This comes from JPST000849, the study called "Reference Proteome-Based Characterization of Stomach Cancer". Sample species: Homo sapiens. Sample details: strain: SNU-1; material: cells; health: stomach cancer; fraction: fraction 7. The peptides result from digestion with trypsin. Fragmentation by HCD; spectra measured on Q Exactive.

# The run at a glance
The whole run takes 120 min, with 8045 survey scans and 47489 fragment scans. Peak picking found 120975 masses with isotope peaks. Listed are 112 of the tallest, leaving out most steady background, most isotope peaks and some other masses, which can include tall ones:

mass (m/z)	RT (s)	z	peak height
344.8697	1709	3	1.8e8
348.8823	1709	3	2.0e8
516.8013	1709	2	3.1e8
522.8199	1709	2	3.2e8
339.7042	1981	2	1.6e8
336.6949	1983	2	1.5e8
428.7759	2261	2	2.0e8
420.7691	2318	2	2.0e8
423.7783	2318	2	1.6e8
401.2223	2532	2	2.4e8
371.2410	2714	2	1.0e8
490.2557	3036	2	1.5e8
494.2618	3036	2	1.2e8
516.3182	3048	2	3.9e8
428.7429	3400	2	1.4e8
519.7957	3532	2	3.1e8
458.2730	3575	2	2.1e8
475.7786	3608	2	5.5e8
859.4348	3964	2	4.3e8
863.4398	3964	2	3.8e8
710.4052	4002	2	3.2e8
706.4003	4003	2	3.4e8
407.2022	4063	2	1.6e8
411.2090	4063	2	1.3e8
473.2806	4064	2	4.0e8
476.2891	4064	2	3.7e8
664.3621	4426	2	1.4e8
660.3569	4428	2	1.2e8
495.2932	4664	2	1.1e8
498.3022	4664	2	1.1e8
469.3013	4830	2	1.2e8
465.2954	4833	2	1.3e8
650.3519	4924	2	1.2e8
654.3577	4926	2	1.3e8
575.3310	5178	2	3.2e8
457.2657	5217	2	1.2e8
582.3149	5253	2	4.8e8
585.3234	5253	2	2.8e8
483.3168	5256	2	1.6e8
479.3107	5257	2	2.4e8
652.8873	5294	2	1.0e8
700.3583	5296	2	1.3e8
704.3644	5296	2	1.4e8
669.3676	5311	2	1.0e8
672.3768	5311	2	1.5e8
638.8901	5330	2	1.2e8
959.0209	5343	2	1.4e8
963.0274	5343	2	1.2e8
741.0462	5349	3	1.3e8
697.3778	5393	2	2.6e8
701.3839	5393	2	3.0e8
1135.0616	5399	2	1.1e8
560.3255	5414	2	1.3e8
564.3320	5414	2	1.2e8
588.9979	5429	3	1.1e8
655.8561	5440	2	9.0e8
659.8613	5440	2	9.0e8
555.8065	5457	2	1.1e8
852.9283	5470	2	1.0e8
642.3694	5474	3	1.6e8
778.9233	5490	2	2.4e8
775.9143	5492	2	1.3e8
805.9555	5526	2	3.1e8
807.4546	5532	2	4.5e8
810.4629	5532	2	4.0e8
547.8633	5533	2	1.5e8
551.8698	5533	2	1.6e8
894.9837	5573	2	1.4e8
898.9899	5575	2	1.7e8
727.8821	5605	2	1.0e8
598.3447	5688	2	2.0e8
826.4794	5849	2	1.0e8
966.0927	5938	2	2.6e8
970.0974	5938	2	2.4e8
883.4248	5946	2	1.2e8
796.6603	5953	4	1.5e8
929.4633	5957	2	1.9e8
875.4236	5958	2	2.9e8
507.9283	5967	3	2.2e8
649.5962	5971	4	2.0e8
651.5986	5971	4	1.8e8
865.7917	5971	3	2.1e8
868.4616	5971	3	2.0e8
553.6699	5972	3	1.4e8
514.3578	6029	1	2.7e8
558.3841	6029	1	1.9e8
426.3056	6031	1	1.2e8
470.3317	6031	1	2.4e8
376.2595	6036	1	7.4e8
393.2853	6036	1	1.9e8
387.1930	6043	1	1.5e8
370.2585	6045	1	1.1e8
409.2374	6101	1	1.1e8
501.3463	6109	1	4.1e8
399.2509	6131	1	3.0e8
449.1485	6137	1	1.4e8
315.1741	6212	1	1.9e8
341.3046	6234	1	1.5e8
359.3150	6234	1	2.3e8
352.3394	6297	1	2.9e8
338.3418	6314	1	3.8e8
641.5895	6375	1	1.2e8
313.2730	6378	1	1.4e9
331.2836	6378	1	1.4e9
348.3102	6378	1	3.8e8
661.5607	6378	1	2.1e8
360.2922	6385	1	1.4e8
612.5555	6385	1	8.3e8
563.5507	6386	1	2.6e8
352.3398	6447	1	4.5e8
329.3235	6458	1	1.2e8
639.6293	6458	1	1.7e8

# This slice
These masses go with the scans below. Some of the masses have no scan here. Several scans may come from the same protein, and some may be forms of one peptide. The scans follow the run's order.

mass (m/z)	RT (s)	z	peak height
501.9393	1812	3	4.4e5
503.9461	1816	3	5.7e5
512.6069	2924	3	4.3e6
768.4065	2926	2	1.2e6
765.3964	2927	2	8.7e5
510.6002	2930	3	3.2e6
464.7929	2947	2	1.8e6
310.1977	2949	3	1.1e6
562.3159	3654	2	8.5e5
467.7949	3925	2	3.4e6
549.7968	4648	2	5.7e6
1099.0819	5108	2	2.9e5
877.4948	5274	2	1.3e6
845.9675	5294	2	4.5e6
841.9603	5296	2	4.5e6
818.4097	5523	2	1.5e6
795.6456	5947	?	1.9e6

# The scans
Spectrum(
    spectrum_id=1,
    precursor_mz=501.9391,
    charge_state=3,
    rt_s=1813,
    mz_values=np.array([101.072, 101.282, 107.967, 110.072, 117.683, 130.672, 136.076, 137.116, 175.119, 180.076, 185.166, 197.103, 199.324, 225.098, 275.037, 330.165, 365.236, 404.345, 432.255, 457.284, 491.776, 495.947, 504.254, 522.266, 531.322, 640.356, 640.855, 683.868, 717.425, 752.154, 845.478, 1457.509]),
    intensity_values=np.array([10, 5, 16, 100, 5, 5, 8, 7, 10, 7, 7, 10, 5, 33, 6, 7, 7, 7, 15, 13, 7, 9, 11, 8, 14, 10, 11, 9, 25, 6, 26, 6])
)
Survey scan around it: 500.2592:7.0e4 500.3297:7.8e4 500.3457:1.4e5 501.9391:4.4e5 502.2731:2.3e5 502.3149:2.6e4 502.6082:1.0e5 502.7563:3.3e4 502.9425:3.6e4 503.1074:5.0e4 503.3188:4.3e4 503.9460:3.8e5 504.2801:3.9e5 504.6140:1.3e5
Peak labels: 110.072: imm(H); 225.098: b2; 845.478: y8; 717.425: y7; 432.255: y4; 531.322: y5; 504.254: b5-H2O; 640.855: y12²⁺ iso1; 640.356: y12²⁺; 101.072: imm(Q); 197.103: a2; 175.119: y1; 683.868: y13²⁺; 522.266: b5; 330.165: b6²⁺; 491.776: y9²⁺
Peptide matches:
  HSPSIHQSVVAVSR (confident)
Source protein: Glycogen debranching enzyme (AGL, P35573)

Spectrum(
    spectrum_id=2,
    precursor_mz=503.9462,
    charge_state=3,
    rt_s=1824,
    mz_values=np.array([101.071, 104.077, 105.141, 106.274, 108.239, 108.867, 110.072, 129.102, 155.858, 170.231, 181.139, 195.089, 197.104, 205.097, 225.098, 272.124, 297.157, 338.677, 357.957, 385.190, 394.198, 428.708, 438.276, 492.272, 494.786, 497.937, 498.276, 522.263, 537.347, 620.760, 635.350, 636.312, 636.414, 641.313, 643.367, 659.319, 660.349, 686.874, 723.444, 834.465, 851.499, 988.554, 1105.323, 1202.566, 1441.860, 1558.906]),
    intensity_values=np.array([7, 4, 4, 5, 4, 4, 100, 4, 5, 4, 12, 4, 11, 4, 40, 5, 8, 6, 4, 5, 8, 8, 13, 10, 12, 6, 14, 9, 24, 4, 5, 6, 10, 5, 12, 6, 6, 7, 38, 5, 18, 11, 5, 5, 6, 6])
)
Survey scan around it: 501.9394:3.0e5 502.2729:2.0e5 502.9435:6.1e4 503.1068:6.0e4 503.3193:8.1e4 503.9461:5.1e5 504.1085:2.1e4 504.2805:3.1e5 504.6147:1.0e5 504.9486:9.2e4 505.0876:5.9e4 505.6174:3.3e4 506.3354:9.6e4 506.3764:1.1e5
Against scan 1, this peptide measures about 6.02 Da heavier. The peaks in common include scan 1's b2 and b5. Shifted by that mass: scan 1's y1 to 181.139, y4 to 438.276, y5 to 537.347, y7 to 723.444, y8 to 851.499.
Peak labels: 110.072: imm(H); 225.098: b2; 723.444: y7; 537.347: y5; 851.499: y8; 498.276: precursor-NH3³⁺; 438.276: y4; 181.139: y1; 494.786: y9²⁺; 643.367: y12²⁺; 197.104: a2; 988.554: y9; 636.414: y6; 522.263: b5; 428.708: b8-H2O²⁺; 394.198: b7²⁺; 686.874: y13²⁺; 101.071: imm(Q); 659.319: b6; 497.937: precursor-H2O³⁺; 272.124: int. SPS; 385.190: b7-H2O²⁺; 834.465: y8-NH3; 641.313: b6-H2O; 205.097: b4²⁺
Peptide matches:
  HSPSIHQSVVAVSR(+6) (confident)
Source protein: Glycogen debranching enzyme (AGL, P35573)

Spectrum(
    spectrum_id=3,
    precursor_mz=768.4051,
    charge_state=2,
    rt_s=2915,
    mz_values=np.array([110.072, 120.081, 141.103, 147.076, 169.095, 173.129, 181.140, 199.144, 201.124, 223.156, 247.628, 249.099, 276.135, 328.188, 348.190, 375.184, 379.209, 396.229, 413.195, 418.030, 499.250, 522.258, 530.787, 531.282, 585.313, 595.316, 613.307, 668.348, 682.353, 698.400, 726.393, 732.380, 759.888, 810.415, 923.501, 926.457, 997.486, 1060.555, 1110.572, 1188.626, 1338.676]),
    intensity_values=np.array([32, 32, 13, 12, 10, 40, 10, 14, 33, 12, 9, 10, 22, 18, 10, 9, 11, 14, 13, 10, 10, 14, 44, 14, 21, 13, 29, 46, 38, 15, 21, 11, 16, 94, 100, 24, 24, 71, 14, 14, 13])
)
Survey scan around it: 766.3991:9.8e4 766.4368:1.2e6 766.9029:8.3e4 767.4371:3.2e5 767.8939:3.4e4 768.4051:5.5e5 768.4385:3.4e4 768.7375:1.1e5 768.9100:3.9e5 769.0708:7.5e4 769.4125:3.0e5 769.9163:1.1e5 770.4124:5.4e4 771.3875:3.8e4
Peak labels: 923.501: y8; 810.415: y7; 1060.555: y9; 668.348: y11²⁺; 530.787: y9²⁺; 173.129: a2; 682.353: y6; 201.124: b2; 120.081: imm(F); 110.072: imm(H); 613.307: b5; 276.135: int. FQ; 585.313: a5; 726.393: b6; 759.888: precursor-NH3²⁺; 698.400: a6; 1188.626: y10; 396.229: y3; 413.195: int. FQH; 595.316: y5; 379.209: y3-NH3; 181.140: y1; 348.190: b3
Peptide matches:
  SIFQHIQSAQSQR(+6) (confident)
Source protein: Thyroid hormone receptor-associated protein 3 (THRAP3, Q9Y2W1)

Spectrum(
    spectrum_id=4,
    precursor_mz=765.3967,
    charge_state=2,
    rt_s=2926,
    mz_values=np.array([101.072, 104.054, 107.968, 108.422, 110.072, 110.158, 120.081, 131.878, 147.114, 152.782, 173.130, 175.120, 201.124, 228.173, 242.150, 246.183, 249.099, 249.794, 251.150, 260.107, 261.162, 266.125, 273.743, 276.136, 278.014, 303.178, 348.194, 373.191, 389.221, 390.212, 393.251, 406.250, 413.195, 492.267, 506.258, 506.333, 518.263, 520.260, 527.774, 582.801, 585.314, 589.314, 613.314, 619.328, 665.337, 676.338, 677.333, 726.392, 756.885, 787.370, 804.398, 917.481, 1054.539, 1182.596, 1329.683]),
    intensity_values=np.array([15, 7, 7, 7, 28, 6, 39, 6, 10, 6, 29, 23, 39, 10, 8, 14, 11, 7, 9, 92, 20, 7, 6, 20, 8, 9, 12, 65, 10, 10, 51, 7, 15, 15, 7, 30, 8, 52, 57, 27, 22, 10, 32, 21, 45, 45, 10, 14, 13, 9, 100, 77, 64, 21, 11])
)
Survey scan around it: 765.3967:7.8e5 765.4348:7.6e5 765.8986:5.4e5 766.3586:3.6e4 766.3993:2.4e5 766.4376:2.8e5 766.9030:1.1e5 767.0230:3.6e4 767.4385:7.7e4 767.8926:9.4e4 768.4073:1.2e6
Relative to scan 3, the neutral mass is about 6.02 Da lighter. Shared peaks include that scan's b2, b3, b5 and b6. Shifted by that mass: that scan's y1 to 175.120, y3 to 390.212, y6 to 676.338, y7 to 804.398, y8 to 917.481.
Peak labels: 804.398: y7; 917.481: y8; 1054.539: y9; 527.774: y9²⁺; 676.338: y6; 665.337: y11²⁺; 120.081: imm(F); 201.124: b2; 613.314: b5; 173.130: a2; 110.072: imm(H); 582.801: y10-H2O²⁺; 175.120: y1; 585.314: a5; 1182.596: y10; 261.162: int. IF; 276.136: int. FQ; 413.195: int. FQH; 101.072: imm(Q); 726.392: b6; 756.885: precursor-NH3²⁺; 348.194: b3; 1329.683: y11; 389.221: int. IFQ; 589.314: y5; 390.212: y3; 303.178: y2; 251.150: int. HI; 787.370: y7-NH3; 518.263: y4; 242.150: int. IQ; 266.125: int. QH
Peptide matches:
  SIFQHIQSAQSQR (confident)
Source protein: Thyroid hormone receptor-associated protein 3 (THRAP3, Q9Y2W1)

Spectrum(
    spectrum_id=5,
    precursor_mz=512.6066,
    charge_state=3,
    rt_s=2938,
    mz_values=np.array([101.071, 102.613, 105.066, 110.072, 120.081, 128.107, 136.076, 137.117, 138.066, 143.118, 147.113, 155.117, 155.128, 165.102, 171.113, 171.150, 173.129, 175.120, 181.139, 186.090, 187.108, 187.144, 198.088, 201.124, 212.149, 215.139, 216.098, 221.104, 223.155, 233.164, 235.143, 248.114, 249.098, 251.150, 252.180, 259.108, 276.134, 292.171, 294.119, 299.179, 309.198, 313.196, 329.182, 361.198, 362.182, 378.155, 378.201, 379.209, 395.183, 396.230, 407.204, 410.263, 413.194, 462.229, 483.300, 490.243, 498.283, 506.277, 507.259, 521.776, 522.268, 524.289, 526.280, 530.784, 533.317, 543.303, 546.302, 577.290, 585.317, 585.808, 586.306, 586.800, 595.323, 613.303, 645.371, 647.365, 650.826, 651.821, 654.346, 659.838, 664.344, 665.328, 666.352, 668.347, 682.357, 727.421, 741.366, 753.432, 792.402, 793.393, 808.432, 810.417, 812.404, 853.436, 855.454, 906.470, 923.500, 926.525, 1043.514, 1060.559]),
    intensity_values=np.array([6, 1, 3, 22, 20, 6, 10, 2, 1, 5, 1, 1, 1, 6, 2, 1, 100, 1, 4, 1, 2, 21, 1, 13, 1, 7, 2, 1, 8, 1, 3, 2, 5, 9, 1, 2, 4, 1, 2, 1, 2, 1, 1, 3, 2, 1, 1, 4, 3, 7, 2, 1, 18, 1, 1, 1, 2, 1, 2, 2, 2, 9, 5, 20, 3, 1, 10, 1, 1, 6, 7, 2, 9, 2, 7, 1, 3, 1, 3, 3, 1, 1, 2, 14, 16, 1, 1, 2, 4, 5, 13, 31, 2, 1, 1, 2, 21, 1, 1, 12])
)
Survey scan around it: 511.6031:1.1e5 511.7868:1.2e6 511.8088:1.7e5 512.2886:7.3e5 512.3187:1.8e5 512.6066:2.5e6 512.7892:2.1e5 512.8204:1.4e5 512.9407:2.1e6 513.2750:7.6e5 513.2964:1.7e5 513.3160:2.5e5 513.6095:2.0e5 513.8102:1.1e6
Same neutral mass as scan 3, at another charge and at about the same time. Recurring here: scan 3's y3, y5, y6, y7, y8, y9, y9²⁺ and y11²⁺.
Peak labels: 173.129: a2; 810.417: y7; 110.072: imm(H); 923.500: y8; 530.784: y9²⁺; 120.081: imm(F); 413.194: int. FQH; 682.357: y6; 668.347: y11²⁺; 201.124: b2; 1060.559: y9; 595.323: y5; 251.150: int. HI; 524.289: y4; 223.155: int. HI-CO; 586.306: y10-H2O²⁺ iso1; 396.230: y3; 101.071: imm(Q); 585.808: y10-H2O²⁺; 526.280: int. IFQH; 793.393: y7-NH3; 181.139: y1; 792.402: y7-H2O; 276.134: int. FQ; 379.209: int. QHI; 659.838: y11-NH3²⁺; 216.098: int. QS; 522.268: y9-NH3²⁺; 906.470: y8-NH3; 309.198: y2; 507.259: y4-NH3; 521.776: y9-H2O²⁺; 198.088: int. QS-H2O; 664.344: y6-H2O; 292.171: y2-NH3; 506.277: y4-H2O; 329.182: int. IQS; 665.328: y6-NH3
Peptide matches:
  SIFQHIQSAQSQR(+6) (confident)
Source protein: Thyroid hormone receptor-associated protein 3 (THRAP3, Q9Y2W1)

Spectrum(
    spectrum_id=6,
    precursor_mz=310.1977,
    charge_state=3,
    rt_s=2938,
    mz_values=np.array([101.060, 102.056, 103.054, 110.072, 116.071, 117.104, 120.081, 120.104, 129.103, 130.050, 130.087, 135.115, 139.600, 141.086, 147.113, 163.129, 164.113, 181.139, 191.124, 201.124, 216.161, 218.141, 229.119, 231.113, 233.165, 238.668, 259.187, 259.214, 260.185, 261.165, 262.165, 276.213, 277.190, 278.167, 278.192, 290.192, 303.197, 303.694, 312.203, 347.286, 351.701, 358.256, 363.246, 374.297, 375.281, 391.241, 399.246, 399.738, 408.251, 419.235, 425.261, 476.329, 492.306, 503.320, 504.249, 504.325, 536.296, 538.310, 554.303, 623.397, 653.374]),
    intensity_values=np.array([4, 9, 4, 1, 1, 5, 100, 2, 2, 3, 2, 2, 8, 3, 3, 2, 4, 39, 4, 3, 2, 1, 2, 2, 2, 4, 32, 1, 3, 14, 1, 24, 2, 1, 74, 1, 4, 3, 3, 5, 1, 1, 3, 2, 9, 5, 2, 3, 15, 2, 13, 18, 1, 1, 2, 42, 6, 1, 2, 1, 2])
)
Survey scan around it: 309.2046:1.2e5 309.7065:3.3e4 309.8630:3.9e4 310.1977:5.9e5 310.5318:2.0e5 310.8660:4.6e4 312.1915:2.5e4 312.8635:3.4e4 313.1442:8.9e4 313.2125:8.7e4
Peak labels: 120.081: imm(F); 278.192: y2; 504.325: b4; 181.139: y1; 259.187: b2-NH3; 276.213: b2; 476.329: a4; 408.251: y6²⁺; 261.165: y2-NH3; 425.261: y3; 375.281: b3; 102.056: imm(E); 139.600: y2²⁺; 536.296: y4-H2O; 347.286: a3; 391.241: int. R(+6)VE; 164.113: y1-NH3; 399.738: y6-NH3²⁺; 201.124: int. VE-CO; 229.119: int. VE; 399.246: y6-H2O²⁺; 554.303: y4; 163.129: y1-H2O; 653.374: y5; 358.256: b3-NH3; 538.310: int. R(+6)VEF
Peptide matches:
  LR(+6)VEFPR(+6) (confident)
Source protein: Serine/arginine-rich splicing factor 9 (SRSF9, Q13242) (or a close relative)

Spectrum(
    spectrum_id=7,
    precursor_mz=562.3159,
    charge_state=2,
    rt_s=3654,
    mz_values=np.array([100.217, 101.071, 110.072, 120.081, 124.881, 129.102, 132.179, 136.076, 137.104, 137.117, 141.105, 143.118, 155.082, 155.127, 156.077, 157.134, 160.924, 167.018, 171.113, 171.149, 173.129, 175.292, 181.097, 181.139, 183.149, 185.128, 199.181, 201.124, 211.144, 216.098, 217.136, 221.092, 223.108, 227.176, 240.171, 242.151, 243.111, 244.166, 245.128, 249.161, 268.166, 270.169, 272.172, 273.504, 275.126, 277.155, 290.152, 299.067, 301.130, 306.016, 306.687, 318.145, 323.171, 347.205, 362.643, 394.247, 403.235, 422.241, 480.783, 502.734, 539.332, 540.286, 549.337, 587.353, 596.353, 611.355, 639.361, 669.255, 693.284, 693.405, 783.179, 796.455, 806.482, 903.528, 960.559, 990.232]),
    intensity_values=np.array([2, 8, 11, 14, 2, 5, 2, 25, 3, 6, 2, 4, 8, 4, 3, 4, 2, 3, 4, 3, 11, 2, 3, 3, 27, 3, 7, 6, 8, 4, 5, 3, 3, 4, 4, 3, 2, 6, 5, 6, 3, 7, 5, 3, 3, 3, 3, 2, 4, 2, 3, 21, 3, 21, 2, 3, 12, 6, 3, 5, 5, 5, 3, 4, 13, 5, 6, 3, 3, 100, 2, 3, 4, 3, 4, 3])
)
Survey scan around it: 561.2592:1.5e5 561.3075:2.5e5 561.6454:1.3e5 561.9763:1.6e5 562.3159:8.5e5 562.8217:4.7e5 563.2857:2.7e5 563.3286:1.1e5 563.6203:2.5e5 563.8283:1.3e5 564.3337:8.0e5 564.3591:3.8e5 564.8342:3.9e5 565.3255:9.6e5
Peak labels: 693.405: y7; 183.149: int. PL-CO; 136.076: imm(Y); 347.205: y7²⁺; 318.145: b3; 596.353: y6; 155.082: int. GP; 211.144: int. PL; 270.169: y5²⁺; 422.241: int. PGPAV; 539.332: y5; 272.172: y2; 171.113: int. AV; 960.559: y10; 806.482: y8; 143.118: int. AV-CO; 221.092: b2; 290.152: a3; 480.783: y10²⁺; 323.171: int. PGPA; 268.166: int. GPL
Peptide matches:
  YGPLPGPAVPR (confident)
Source protein: Protein transport protein Sec16A (SEC16A, O15027)

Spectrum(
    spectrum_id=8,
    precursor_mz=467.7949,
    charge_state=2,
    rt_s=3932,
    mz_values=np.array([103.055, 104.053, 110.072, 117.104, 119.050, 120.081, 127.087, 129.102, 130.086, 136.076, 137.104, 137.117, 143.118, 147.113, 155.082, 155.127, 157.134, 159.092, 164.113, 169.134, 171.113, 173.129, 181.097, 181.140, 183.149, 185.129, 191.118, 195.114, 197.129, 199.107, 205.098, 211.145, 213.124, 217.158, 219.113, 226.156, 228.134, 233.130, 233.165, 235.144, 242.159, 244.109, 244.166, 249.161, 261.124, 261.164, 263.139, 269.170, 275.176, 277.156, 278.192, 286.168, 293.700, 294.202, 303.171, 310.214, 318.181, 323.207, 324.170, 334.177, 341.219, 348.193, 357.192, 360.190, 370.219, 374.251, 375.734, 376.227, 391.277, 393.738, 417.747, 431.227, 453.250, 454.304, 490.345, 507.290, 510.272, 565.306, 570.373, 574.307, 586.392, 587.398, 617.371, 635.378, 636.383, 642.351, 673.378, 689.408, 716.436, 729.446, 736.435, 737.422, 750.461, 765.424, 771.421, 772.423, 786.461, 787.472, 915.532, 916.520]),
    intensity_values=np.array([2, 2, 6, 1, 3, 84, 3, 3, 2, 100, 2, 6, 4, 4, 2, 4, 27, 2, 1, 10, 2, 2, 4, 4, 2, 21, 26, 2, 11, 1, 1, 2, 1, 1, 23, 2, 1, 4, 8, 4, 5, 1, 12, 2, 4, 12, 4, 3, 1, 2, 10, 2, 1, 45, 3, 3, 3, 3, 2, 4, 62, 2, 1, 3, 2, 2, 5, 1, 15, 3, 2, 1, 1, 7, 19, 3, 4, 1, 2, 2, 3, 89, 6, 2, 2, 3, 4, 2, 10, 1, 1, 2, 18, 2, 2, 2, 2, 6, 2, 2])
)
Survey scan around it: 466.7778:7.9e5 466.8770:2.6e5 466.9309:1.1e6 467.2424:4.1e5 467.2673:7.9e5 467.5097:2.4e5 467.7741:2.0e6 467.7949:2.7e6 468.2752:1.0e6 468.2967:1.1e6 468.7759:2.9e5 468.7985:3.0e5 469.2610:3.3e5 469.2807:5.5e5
Peak labels: 136.076: imm(Y); 587.398: y5; 294.202: y5²⁺; 157.134: a2; 185.129: b2; 490.345: y4; 750.461: y6; 391.277: y3; 261.164: y2-NH3; 197.129: int. PV; 278.192: y2; 169.134: int. PV-CO; 375.734: y6²⁺; 181.140: y1; 261.124: int. YP; 233.130: int. YP-CO; 310.214: int. PVI; 360.190: int. YPV; 249.161: int. LY-CO; 211.145: int. IP; 183.149: int. IP-CO; 277.156: int. LY; 570.373: y5-NH3; 374.251: y3-NH3; 348.193: b3; 164.113: y1-NH3; 736.435: b7-H2O
Peptide matches:
  ALYPVIPR(+6) (confident)
Source protein: Polyribonucleotide nucleotidyltransferase 1, mitochondrial (PNPT1, Q8TCS8)

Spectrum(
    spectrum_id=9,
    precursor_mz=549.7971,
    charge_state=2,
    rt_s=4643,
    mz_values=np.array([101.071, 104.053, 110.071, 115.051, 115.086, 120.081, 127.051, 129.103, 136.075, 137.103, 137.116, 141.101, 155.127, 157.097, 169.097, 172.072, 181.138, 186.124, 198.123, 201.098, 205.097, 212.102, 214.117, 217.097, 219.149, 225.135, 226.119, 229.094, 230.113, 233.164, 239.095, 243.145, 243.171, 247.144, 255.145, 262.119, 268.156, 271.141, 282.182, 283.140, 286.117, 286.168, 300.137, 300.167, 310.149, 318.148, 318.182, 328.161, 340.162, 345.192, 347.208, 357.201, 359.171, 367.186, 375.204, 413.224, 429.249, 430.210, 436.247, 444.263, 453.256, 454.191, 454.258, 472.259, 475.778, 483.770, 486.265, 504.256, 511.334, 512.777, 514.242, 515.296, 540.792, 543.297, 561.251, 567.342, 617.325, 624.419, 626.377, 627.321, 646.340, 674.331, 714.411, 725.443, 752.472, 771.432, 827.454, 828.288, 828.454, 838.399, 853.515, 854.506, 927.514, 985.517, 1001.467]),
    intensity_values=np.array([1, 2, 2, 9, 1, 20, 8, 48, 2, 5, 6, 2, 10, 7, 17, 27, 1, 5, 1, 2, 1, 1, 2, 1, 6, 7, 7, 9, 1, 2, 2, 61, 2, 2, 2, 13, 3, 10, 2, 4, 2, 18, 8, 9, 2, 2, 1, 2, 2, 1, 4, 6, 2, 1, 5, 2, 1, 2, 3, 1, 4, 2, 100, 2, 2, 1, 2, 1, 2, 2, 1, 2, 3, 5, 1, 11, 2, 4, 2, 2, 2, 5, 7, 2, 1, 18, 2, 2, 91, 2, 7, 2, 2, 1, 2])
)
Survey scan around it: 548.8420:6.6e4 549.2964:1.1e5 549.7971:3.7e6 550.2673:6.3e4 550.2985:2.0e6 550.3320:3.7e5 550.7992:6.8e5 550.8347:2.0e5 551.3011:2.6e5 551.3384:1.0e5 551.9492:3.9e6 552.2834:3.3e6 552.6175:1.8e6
Peak labels: 828.454: y7; 243.145: a3; 129.103: y1-H2O; 172.072: b2; 271.141: b3; 540.792: precursor-H2O²⁺; 927.514: y8; 110.071: imm(H); 340.162: b4-H2O; 483.770: y9-H2O²⁺
Peptide matches:
  NGVSDIKTHK (tentative)
Source protein: cAMP-dependent protein kinase catalytic subunit beta (PRKACB, P22694), if the peptide is right

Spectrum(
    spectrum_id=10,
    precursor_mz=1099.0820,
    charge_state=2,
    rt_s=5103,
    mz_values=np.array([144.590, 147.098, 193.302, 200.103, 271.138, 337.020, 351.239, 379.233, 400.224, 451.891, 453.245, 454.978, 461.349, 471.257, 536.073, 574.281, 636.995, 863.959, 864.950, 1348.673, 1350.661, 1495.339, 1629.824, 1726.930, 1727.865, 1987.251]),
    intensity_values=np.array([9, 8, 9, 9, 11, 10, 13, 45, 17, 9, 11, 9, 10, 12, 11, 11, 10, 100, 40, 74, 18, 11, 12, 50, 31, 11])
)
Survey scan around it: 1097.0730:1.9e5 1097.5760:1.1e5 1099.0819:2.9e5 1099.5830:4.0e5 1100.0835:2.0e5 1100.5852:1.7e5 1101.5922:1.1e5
Peak labels: 863.959: y17²⁺; 1348.673: y13; 1726.930: y17; 379.233: int. PPAL; 400.224: b4; 1629.824: y16; 471.257: b5; 453.245: b5-H2O; 271.138: int. QAA; 200.103: int. QA
Peptide matches:
  TVQAAPPALPGPPGAPVNMYSR(+6) (tentative)
Source protein: Protein transport protein Sec16A (SEC16A, O15027), if the peptide is right

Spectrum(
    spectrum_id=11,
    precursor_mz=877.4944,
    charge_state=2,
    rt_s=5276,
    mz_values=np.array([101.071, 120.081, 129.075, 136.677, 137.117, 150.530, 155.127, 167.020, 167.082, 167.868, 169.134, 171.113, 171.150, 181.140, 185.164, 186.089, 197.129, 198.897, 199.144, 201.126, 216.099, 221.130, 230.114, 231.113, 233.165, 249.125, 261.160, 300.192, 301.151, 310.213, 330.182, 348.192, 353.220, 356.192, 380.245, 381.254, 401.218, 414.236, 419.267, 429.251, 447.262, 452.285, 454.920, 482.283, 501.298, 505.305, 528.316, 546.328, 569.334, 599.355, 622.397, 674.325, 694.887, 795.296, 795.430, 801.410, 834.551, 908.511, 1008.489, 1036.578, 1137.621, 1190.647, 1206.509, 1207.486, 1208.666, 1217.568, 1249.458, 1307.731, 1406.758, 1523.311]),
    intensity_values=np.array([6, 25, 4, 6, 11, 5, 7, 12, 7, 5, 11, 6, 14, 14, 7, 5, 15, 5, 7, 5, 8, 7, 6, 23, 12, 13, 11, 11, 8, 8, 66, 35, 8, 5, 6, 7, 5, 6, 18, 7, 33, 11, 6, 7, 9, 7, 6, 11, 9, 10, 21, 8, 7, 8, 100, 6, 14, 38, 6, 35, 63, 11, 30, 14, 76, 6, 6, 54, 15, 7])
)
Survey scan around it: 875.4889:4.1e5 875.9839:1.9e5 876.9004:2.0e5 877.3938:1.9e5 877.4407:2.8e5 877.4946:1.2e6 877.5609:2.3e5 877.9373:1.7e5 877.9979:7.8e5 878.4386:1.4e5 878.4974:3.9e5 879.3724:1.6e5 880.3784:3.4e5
Peak labels: 795.430: y7; 1208.666: y11; 330.182: b3-H2O; 1137.621: y10; 1307.731: y12; 908.511: y8; 1036.578: y9; 348.192: b3; 447.262: b4; 120.081: imm(F); 231.113: b2-H2O; 419.267: a4; 171.150: int. VV-CO; 181.140: y1; 249.125: b2; 300.192: int. TVV; 1190.647: y11-H2O; 546.328: b5; 599.355: b6-H2O; 569.334: y5; 301.151: int. ATQ; 199.144: int. VV; 694.887: y13-H2O²⁺; 221.130: a2; 381.254: y3; 429.251: b4-H2O; 171.113: int. VA; 414.236: int. ATQL; 230.114: int. TQ; 528.316: b5-H2O; 101.071: imm(Q); 201.126: int. TV
Peptide matches:
  FTVVVATQLPESTSLR(+6) (confident)
Source protein: NEDD8-activating enzyme E1 regulatory subunit (NAE1, Q13564)

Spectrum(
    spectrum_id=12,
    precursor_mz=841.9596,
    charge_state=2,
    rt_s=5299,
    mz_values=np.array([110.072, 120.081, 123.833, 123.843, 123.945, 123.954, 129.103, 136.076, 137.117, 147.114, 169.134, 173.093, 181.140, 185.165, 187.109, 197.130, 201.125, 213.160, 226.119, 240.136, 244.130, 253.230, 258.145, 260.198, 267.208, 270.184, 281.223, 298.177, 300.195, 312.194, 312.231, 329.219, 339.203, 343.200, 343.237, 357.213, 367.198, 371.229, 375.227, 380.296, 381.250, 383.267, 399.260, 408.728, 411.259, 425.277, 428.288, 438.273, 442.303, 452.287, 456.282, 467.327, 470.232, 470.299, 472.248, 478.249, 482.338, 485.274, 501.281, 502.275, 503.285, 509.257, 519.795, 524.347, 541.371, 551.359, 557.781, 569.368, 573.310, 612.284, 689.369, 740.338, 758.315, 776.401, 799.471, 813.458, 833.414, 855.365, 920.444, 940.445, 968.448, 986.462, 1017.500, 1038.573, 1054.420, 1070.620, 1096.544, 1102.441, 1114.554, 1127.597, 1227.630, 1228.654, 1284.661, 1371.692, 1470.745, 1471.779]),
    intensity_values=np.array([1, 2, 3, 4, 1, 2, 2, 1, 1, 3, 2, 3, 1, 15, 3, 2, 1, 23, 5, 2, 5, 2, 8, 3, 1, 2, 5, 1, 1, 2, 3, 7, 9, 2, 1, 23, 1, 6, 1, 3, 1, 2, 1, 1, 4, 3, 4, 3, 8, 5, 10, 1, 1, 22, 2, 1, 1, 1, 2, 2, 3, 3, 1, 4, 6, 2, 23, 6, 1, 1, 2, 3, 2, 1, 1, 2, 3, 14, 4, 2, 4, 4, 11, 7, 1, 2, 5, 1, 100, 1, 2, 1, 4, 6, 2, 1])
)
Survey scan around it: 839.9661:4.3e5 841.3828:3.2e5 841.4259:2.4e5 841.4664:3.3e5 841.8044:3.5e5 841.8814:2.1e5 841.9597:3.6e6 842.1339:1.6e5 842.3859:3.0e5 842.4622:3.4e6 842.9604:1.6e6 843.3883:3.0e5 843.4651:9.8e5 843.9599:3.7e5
Peak labels: 1114.554: y10; 357.213: y3-H2O; 213.160: b2; 557.781: y10²⁺; 185.165: a2; 1017.500: y9; 456.282: b5; 258.145: int. SGL; 541.371: a6; 569.368: b6; 1371.692: y13; 244.130: int. VSG; 1096.544: y10-H2O; 226.119: int. VSG-H2O; 428.288: a5; 1284.661: y12; 920.444: y8; 312.231: b3; 260.198: y2; 147.114: y1; 833.414: y7; 187.109: int. VS; 438.273: b5-H2O; 509.257: y9²⁺; 503.285: y4; 689.369: y5; 551.359: b6-H2O; 1470.745: y14; 1227.630: y11; 129.103: y1-H2O; 240.136: int. SGL-H2O; 399.260: b4; 375.227: y3; 776.401: y6; 300.195: int. LVS; 485.274: y4-H2O; 381.250: b4-H2O
Peptide matches:
  VLVSGLPPSGSWQDLK (confident)
Source protein: Serine/arginine-rich splicing factor 9 (SRSF9, Q13242)

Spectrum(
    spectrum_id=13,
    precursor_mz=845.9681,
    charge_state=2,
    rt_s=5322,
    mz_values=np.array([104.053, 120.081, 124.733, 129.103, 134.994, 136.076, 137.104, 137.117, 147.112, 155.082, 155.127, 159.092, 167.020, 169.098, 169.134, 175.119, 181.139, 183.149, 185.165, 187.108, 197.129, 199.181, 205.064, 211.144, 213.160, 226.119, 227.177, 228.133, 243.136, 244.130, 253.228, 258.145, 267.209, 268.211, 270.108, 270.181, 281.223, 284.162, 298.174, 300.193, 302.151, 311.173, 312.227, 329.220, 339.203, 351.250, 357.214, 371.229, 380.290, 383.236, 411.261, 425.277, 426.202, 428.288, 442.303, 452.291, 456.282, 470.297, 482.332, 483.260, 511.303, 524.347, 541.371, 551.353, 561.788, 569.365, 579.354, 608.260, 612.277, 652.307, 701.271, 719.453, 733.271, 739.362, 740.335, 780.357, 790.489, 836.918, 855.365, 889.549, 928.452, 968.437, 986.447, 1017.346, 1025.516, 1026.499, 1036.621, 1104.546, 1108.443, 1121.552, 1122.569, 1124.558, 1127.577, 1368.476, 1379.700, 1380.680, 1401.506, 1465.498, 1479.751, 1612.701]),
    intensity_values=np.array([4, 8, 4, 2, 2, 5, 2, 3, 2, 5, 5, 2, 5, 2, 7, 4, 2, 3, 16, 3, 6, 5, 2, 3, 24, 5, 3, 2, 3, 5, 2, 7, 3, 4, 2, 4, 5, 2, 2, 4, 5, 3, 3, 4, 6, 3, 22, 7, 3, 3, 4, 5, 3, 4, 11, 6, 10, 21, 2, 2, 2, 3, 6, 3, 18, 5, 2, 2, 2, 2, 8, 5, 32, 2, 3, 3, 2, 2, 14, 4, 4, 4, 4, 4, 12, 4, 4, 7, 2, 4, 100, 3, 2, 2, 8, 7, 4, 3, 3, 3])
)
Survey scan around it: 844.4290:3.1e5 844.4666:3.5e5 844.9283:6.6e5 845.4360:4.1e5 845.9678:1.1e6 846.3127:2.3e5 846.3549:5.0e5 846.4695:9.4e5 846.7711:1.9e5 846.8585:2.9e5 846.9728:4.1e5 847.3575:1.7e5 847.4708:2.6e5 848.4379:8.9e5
Relative to scan 12, the neutral mass is about 8.02 Da heavier. Recurring here: that scan's b2, b3, b5 and b6. Moved by the same mass: that scan's y1 to 155.127, y2 to 268.211, y3 to 383.236, y9 to 1025.516, y10 to 1122.569.
Peak labels: 1122.569: y10; 213.160: b2; 357.214: int. LVSG; 561.788: y10²⁺; 185.165: a2; 1025.516: y9; 456.282: b5; 1379.700: y13; 258.145: int. SGL; 541.371: a6; 226.119: int. VSG-H2O; 569.365: b6; 155.127: y1; 244.130: int. VSG; 300.193: int. LVS; 268.211: y2; 428.288: a5; 383.236: y3; 312.227: b3; 426.202: int. PPSGS; 551.353: b6-H2O; 137.117: y1-H2O; 612.277: int. PPSGSW; 159.092: imm(W)
Peptide matches:
  VLVSGLPPSGSWQDLK(+8) (confident)
Source protein: Serine/arginine-rich splicing factor 9 (SRSF9, Q13242)

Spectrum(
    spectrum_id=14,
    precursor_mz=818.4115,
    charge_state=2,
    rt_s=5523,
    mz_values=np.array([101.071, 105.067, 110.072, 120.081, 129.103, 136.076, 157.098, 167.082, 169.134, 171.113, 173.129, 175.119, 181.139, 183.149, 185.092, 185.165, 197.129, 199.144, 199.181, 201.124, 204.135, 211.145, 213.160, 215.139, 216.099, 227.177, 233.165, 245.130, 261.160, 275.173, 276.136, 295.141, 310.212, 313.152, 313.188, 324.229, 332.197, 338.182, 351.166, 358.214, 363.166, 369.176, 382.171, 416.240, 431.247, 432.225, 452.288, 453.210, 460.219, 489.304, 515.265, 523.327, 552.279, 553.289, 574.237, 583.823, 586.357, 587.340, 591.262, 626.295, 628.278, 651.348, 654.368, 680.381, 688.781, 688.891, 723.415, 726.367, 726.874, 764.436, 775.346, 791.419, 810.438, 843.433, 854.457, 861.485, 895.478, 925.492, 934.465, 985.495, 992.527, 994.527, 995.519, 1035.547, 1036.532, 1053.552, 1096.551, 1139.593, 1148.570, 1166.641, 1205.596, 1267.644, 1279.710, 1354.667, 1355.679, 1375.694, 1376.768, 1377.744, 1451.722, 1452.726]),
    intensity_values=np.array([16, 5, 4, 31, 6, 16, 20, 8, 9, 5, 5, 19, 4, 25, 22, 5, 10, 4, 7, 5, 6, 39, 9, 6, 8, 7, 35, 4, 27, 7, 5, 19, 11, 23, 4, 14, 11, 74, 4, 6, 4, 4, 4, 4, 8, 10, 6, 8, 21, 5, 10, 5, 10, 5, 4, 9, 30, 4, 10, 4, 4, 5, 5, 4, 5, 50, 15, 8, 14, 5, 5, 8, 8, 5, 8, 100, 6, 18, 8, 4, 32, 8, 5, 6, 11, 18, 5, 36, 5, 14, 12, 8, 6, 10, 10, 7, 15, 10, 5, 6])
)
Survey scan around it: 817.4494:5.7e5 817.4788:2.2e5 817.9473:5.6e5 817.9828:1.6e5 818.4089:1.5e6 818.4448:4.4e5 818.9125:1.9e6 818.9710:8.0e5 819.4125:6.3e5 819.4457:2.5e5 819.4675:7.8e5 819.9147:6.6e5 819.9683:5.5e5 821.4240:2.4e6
Peak labels: 861.485: y7; 338.182: y2; 1139.593: y9; 992.527: y8; 120.081: imm(F); 313.152: int. PSQ; 185.092: b2; 460.219: int. PSQF; 157.098: a2; 175.119: y1; 295.141: int. PSQ-H2O; 101.071: imm(Q); 136.076: imm(Y); 726.874: y12²⁺ iso1; 310.212: int. PLV; 552.279: y4; 591.262: int. PSQFM; 167.082: b2-H2O; 453.210: y3; 726.367: y12²⁺; 431.247: y7²⁺; 1267.644: y10; 1452.726: y12 iso1; 775.346: b7; 764.436: y6; 1451.722: y12; 651.348: y5; 985.495: b9; 351.166: b4-H2O; 369.176: b4; 626.295: b6-H2O; 363.166: int. SQF
Peptide matches:
  PSPSQFMPLVVDYR (confident)
Source protein: Polyribonucleotide nucleotidyltransferase 1, mitochondrial (PNPT1, Q8TCS8)

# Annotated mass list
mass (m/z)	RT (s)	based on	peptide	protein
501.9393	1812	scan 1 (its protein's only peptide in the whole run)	HSPSIHQSVVAVSR	AGL (rests on one peptide)
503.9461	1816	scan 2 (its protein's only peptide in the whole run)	HSPSIHQSVVAVSR(+6)	AGL (rests on one peptide)
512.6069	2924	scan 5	SIFQHIQSAQSQR(+6)	THRAP3
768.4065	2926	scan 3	SIFQHIQSAQSQR(+6)	THRAP3
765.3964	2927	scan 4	SIFQHIQSAQSQR	THRAP3
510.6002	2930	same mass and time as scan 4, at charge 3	SIFQHIQSAQSQR	THRAP3
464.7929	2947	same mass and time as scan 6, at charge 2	LR(+6)VEFPR(+6)	SRSF9 (or a close relative)
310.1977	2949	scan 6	LR(+6)VEFPR(+6)	SRSF9 (or a close relative)
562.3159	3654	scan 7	YGPLPGPAVPR	SEC16A
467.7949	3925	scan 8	ALYPVIPR(+6)	PNPT1
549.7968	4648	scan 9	NGVSDIKTHK (only a guess)	PRKACB, if the peptide is right
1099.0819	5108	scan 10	TVQAAPPALPGPPGAPVNMYSR(+6) (uncertain)	SEC16A, if the peptide is right
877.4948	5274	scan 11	FTVVVATQLPESTSLR(+6)	NAE1
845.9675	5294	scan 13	VLVSGLPPSGSWQDLK(+8)	SRSF9
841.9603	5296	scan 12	VLVSGLPPSGSWQDLK	SRSF9
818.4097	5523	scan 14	PSPSQFMPLVVDYR	PNPT1
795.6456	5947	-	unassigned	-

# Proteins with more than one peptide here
- Scans 6, 12 and 13: 2 peptides of Serine/arginine-rich splicing factor 9 (SRSF9, Q13242). These scans cover residues 82-88 and 113-128 of its 221 residues. 1 of the peptides could also come from a close relative.
- Scans 8 and 14: 2 peptides of Polyribonucleotide nucleotidyltransferase 1, mitochondrial (PNPT1, Q8TCS8). These scans cover residues 90-103 and 457-464 of its 783 residues.